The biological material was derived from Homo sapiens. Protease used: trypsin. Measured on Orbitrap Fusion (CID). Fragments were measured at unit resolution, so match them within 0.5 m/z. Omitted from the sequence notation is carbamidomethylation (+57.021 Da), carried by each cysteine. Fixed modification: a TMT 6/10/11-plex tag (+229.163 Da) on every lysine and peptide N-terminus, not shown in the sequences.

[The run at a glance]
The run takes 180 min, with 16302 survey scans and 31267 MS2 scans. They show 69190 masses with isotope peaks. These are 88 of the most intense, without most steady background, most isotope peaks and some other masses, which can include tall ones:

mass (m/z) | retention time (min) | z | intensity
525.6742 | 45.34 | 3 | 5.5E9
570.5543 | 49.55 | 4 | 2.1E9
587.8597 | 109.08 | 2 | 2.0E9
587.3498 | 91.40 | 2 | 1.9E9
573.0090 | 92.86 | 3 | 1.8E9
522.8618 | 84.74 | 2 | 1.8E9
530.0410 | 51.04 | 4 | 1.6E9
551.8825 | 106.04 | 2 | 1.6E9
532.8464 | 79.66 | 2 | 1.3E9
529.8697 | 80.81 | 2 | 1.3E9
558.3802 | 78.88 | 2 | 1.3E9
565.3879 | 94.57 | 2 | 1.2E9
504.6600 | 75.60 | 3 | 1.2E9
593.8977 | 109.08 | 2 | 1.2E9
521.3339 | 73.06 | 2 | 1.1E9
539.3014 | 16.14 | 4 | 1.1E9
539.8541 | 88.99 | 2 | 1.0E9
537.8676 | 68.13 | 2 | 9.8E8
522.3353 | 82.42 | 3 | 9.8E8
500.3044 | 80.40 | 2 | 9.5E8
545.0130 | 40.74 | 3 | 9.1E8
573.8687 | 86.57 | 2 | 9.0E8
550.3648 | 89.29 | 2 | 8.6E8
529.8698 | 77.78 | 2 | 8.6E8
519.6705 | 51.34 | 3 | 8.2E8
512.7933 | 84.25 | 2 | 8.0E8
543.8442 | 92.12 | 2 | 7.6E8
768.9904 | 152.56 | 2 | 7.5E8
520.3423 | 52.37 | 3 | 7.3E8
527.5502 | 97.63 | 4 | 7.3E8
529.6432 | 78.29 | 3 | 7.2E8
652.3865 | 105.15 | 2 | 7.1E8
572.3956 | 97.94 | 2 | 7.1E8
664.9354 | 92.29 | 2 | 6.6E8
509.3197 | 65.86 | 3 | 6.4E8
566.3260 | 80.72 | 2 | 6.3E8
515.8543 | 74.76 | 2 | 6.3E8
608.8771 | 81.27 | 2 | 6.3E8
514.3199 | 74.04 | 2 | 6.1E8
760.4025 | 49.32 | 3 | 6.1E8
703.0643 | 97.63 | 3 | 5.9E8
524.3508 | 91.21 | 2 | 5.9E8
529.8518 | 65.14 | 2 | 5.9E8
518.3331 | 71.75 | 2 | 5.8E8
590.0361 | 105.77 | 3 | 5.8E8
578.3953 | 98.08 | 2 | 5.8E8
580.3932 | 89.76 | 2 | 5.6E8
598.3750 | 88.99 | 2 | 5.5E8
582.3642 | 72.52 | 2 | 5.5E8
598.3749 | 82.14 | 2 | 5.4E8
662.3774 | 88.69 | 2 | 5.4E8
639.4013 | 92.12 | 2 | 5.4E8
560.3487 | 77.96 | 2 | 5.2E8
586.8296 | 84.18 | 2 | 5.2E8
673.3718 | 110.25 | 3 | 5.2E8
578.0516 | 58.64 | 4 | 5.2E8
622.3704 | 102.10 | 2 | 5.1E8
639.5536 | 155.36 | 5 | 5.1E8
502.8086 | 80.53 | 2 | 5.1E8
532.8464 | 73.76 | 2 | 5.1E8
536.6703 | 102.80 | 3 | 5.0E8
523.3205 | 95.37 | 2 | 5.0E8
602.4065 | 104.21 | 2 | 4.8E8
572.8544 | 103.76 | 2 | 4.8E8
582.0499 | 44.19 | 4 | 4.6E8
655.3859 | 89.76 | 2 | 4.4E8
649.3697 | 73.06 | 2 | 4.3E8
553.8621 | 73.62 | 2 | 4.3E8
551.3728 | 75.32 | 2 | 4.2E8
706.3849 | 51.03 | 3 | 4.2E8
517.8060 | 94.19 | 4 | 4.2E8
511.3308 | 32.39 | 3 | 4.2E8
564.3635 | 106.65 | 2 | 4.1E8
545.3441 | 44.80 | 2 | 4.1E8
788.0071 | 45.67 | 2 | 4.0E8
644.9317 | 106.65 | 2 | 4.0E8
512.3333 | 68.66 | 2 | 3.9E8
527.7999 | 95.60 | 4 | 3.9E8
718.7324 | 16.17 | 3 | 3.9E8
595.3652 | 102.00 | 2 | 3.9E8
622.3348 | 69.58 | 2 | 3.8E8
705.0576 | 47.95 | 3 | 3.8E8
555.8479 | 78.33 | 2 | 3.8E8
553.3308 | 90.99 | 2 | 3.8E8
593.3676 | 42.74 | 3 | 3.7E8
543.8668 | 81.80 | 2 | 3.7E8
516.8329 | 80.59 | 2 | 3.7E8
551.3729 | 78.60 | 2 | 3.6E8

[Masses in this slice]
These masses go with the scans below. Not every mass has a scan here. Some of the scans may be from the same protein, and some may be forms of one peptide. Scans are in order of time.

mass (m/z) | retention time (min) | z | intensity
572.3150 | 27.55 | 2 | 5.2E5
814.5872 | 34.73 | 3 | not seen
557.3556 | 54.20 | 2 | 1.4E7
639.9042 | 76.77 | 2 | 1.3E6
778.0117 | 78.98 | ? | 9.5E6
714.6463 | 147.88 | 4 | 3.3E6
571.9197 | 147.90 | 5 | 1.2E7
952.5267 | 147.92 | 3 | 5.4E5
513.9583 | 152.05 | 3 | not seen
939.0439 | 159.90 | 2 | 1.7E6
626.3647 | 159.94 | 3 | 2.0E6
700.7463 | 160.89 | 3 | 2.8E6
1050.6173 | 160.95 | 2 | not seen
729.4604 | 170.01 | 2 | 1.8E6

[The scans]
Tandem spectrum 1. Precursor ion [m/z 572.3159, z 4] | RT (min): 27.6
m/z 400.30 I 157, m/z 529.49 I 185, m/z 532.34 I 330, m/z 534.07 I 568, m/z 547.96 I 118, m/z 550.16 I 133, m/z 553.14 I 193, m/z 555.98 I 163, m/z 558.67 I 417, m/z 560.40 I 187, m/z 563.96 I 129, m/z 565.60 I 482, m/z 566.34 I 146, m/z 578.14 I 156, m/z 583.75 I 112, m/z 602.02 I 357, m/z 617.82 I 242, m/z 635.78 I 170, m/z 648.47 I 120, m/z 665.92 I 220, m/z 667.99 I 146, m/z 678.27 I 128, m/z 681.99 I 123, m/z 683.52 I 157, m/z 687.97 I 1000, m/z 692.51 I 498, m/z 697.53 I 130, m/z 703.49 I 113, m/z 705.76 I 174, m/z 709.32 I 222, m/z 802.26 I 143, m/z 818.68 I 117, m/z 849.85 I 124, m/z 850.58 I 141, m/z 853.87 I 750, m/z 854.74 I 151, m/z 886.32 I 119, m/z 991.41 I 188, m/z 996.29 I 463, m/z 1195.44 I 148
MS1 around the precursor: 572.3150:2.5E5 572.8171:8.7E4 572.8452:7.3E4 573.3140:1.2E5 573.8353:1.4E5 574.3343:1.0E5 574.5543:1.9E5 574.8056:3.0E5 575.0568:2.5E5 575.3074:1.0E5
Best match: not identified

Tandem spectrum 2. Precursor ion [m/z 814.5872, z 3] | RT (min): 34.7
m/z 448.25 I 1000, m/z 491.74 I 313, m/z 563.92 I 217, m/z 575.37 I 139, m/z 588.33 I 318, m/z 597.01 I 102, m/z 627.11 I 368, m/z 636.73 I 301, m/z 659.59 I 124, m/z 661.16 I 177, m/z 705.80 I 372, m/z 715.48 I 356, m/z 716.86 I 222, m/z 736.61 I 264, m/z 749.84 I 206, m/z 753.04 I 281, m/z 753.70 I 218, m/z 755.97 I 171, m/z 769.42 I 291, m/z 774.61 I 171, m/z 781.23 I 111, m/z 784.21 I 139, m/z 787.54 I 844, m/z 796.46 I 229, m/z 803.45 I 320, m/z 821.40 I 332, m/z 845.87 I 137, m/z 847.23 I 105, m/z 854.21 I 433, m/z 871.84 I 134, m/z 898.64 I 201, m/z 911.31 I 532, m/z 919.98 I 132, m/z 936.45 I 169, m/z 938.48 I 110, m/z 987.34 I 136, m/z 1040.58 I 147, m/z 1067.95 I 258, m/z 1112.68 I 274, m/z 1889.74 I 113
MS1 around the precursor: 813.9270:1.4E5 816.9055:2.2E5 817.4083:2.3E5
Best match: no confident match

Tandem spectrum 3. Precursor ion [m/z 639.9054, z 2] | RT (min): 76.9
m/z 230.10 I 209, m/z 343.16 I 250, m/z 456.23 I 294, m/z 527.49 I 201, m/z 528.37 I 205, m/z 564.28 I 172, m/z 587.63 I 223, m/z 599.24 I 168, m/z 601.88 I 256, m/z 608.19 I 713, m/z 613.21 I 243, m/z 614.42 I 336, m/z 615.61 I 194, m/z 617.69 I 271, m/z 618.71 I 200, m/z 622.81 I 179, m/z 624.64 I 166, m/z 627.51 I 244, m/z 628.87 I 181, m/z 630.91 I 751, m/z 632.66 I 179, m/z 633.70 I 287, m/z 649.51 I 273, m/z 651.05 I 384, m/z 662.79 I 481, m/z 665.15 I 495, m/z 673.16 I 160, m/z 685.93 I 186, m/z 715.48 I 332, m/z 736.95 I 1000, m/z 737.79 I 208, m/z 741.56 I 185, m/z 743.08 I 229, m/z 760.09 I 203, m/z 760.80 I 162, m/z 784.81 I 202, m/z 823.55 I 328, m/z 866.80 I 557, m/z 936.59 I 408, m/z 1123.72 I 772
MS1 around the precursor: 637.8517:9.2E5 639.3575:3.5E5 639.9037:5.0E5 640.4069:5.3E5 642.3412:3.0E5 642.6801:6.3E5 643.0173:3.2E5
Best match: ILSATTSK [strong, 95%]
Fragment matches:
p-H2O^2+: 630.91
y4: 665.15
y7: 936.59
b4: 614.42
b5: 715.48
y6: 823.55
b2: 456.23
b1: 343.16
y3: 564.28

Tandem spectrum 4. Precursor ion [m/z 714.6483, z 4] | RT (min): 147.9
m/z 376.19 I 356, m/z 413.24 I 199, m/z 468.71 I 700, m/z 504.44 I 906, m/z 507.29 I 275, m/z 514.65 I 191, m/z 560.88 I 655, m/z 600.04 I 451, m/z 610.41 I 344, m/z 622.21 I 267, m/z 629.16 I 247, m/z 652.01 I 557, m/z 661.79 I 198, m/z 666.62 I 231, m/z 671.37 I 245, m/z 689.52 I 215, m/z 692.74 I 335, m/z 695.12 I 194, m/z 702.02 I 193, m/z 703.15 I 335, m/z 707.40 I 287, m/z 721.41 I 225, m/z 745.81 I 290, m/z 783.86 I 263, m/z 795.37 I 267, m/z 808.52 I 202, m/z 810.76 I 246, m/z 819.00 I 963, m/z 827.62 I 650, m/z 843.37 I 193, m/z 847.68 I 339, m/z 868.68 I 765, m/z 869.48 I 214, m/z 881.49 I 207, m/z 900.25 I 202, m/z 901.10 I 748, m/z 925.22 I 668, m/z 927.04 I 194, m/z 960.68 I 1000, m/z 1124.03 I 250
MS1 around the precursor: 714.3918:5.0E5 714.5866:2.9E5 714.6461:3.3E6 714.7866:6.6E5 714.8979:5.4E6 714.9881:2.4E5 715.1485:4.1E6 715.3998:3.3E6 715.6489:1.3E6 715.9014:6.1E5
Best match: LEAQHQALVTLWHQLHVDMK [very strong, 99%]
Fragment matches:
y14^2+: 960.68
y11^2+: 819.00
b7^2+: 504.44
y12^2+: 868.68
b6^2+: 468.71
y13^2+: 925.22
b8^2+: 560.88
b19^3+: 827.62
b10-H2O^2+: 652.01
y1: 376.19
b9^2+: 610.41
y2: 507.29
y3: 622.21
y18^3+: 795.37
b18^3+: 783.86
b14^3+: 629.16
b4: 671.37
y4: 721.41
b5: 808.52

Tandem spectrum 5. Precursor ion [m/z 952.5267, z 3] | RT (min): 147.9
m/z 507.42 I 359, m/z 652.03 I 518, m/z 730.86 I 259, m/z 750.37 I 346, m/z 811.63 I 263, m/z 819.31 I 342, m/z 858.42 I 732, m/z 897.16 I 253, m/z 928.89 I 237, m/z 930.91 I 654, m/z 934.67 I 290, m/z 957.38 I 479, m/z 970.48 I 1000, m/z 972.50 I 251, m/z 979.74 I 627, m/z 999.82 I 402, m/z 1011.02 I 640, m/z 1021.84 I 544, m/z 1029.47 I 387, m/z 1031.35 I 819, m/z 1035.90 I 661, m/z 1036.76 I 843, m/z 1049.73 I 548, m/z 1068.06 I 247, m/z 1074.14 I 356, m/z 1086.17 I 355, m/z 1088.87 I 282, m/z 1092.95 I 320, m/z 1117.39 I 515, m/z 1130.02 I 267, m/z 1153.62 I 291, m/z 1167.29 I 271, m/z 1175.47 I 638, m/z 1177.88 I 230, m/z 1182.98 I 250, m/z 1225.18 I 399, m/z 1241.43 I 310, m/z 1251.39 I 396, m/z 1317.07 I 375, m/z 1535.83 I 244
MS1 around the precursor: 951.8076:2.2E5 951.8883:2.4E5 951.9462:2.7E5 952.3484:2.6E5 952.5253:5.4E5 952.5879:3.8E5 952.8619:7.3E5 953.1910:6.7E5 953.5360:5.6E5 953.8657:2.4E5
Best match: LEAQHQALVTLWHQLHVDMK [strong, 90%]
Fragment matches:
y5: 858.42
b18^2+: 1175.47
b10-H2O^2+: 652.03
b17^2+: 1117.39
b15^2+: 999.82
y2: 507.42
y11^2+: 819.31
y16^2+: 1092.95
b16^2+: 1068.06
y10: 1535.83

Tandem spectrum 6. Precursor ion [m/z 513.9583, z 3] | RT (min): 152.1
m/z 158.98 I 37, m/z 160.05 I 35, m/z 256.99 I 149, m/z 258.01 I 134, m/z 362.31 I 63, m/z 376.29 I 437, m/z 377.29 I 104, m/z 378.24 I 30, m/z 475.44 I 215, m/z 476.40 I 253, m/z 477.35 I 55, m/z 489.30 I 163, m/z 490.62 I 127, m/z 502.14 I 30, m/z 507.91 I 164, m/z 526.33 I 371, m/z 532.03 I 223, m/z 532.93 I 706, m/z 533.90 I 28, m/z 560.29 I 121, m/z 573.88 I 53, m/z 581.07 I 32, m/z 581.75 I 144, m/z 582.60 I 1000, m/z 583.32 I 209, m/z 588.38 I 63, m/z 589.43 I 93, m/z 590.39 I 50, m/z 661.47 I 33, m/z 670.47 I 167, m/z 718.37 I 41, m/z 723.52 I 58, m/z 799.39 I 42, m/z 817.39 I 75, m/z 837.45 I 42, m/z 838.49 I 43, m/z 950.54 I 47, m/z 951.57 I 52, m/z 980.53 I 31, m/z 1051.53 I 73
Best match: M[+15.9949]LVLNCSTK [strong, 95%]
Fragment matches:
y8^2+: 582.60
y1: 376.29
y6^2+: 476.40
b3: 589.43
y6: 951.57
y5: 838.49

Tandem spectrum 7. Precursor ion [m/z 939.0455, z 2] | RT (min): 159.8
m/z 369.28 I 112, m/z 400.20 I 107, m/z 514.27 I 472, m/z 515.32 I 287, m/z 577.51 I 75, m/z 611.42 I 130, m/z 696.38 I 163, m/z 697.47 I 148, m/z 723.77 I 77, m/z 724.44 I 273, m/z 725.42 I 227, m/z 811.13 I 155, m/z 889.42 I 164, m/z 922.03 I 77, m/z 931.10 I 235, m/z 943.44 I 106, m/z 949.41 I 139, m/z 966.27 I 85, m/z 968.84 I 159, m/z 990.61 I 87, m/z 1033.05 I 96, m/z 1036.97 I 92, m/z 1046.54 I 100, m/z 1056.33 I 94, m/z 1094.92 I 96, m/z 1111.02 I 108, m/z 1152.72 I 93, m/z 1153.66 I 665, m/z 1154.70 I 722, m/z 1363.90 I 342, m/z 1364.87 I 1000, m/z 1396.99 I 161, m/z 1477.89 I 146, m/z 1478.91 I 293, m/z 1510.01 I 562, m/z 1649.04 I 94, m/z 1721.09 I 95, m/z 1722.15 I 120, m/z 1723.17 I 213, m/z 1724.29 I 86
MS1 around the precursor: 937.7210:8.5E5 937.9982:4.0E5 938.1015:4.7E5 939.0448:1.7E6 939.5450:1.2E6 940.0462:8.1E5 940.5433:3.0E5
Best match: GLNPLPNPSYLLPPR [very strong, 99%]
Fragment matches:
y10: 1153.66
b3: 514.27
y12: 1363.90
b5: 724.44
y13: 1477.89
b4: 611.42
y3: 369.28
b2: 400.20

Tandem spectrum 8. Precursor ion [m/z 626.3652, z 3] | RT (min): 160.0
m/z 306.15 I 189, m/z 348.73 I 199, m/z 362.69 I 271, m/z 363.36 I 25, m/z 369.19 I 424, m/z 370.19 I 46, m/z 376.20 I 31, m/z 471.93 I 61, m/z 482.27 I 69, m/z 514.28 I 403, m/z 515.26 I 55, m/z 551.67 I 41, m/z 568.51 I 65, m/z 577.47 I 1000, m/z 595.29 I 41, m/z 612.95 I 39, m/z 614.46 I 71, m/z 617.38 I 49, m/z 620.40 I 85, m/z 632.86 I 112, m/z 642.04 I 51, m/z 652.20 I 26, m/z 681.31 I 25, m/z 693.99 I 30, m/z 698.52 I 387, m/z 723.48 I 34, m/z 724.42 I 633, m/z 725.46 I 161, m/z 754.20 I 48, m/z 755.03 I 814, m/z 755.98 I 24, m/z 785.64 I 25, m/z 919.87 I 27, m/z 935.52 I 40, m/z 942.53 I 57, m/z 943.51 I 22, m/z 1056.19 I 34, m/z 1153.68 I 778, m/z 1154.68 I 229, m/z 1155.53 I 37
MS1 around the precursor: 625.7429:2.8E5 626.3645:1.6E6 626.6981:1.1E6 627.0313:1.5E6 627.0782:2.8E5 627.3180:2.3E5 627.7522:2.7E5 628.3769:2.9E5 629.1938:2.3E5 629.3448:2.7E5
Same neutral mass as scan 7, at another charge and at about the same time. Recurring here: that scan's b3, b5, y3 and y10.
Best match: GLNPLPNPSYLLPPR [very strong, 99%]
Fragment matches:
y10^2+: 577.47
b12^2+: 755.03
y10: 1153.68
b5: 724.42
y3: 369.19
b3: 514.28
b11^2+: 698.52
b5^2+: 362.69
y10 iso1: 1154.68
b4^2+: 306.15
b5 iso1: 725.46
b10-H2O^2+: 632.86
p-H2O^3+: 620.40
y4: 482.27
y8^2+: 471.93
y8: 942.53
b3 iso1: 515.26
b10^2+: 642.04
y3 iso1: 370.19
y5: 595.29
b7: 935.52
y8 iso1: 943.51

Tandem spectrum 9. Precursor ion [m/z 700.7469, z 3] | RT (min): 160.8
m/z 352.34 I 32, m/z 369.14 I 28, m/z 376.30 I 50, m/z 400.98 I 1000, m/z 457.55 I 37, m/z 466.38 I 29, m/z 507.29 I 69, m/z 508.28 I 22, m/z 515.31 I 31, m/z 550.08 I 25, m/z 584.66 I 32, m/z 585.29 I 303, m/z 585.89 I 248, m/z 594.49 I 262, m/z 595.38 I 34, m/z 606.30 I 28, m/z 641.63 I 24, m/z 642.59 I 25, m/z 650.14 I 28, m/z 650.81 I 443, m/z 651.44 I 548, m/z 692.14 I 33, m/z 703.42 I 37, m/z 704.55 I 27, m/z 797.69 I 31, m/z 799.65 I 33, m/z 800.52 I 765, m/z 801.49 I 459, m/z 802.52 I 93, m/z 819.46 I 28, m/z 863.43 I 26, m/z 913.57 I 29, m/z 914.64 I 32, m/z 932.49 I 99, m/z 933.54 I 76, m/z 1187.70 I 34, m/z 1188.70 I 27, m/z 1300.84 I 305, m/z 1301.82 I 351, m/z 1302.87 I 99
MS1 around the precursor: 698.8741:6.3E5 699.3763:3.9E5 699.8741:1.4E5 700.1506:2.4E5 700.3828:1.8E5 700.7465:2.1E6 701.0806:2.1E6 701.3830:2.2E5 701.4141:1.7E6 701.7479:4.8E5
Best match: LQGYQLPSALPPVMK [very strong, 99%]
Fragment matches:
y5^2+: 400.98
y5: 800.52
y5 iso1: 801.49
b10^2+: 650.81
b10: 1300.84
y9^2+ or b9-H2O^2+: 585.29
b9^2+: 594.49
b6: 932.49
y2: 507.29
y1: 376.30
y6^2+: 457.55
y4: 703.42
b9: 1187.70
b6-H2O: 914.64
y4^2+: 352.34
b13^2+: 797.69
b7^2+: 515.31
y6: 913.57
y3: 606.30
b5: 819.46
b9 iso1: 1188.70
y10^2+: 641.63
y2 iso1: 508.28

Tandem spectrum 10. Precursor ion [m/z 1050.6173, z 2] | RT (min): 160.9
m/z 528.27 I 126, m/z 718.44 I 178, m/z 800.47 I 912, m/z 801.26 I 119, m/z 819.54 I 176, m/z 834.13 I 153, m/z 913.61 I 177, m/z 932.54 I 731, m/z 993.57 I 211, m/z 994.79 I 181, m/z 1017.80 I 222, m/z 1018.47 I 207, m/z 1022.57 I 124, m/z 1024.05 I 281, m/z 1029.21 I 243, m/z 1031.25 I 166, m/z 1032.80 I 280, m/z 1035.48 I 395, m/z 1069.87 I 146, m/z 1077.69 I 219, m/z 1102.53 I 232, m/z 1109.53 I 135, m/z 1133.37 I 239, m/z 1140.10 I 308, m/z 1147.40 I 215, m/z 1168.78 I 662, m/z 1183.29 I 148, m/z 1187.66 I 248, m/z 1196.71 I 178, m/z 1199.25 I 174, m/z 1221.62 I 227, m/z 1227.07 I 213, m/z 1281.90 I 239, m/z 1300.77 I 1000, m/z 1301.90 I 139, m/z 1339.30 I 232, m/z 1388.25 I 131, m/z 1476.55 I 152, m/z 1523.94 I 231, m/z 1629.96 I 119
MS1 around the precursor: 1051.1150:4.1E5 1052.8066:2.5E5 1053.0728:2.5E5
The same neutral mass as scan 9, in a different charge state and at about the same time. The peaks in common include that scan's b5, b6, b9, b10, y5 and y6.
Best match: LQGYQLPSALPPVMK [very strong, 99%]
Fragment matches:
b10: 1300.77
y5: 800.47
b6: 932.54
y9: 1168.78
b9: 1187.66
y10: 1281.90
y6: 913.61
b5: 819.54
b10 iso1: 1301.90
b3: 528.27
y13: 1629.96

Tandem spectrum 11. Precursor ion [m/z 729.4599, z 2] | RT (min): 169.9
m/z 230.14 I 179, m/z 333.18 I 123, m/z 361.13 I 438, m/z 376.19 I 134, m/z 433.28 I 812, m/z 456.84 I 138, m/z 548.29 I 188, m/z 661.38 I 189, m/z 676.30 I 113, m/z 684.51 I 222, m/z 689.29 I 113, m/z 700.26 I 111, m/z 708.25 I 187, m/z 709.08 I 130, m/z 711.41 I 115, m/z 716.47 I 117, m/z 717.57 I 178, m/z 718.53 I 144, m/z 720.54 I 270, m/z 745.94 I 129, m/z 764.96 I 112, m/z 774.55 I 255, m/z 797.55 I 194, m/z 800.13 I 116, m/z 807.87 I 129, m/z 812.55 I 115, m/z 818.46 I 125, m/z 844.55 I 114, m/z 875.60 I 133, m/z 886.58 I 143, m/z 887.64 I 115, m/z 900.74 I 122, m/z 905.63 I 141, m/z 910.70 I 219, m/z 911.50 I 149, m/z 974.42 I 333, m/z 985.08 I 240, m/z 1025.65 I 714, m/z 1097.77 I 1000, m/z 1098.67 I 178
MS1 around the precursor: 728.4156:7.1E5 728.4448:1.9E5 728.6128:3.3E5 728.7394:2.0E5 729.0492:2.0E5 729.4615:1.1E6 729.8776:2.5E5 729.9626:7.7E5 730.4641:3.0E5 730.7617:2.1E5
Best match: MPLLLIDGK [very strong, 99%]
Fragment matches:
y8: 1097.77
y2: 433.28
b7: 1025.65
b1: 361.13
p-H2O^2+: 720.54
y5: 774.55
b4: 684.51
b6: 910.70
b5: 797.55
y4: 661.38
y3: 548.29
y8 iso1: 1098.67
y1: 376.19
a1: 333.18
y6: 887.64

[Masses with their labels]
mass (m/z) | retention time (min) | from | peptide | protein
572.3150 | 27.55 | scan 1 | unlabelled | -
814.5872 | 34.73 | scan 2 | unlabelled | -
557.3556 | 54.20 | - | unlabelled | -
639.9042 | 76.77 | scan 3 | ILSATTSK | INA
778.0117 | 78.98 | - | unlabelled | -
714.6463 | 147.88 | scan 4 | LEAQHQALVTLWHQLHVDMK | PLEC
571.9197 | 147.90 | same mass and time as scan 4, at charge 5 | LEAQHQALVTLWHQLHVDMK | PLEC
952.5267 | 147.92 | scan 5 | LEAQHQALVTLWHQLHVDMK | PLEC
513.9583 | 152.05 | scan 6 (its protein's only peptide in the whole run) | M[+15.9949]LVLNCSTK | GLYATL3 (rests on one peptide)
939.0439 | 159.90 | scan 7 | GLNPLPNPSYLLPPR | INA
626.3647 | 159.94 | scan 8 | GLNPLPNPSYLLPPR | INA
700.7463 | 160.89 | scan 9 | LQGYQLPSALPPVMK | ITSN1
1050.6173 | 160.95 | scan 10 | LQGYQLPSALPPVMK | ITSN1
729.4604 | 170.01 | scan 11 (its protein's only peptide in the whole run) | MPLLLIDGK | LCP2 (rests on one peptide)

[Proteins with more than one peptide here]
- Scans 3, 7 and 8: 2 peptides of Alpha-internexin (INA, Q16352). These scans cover residues 416-438 of its 499 residues.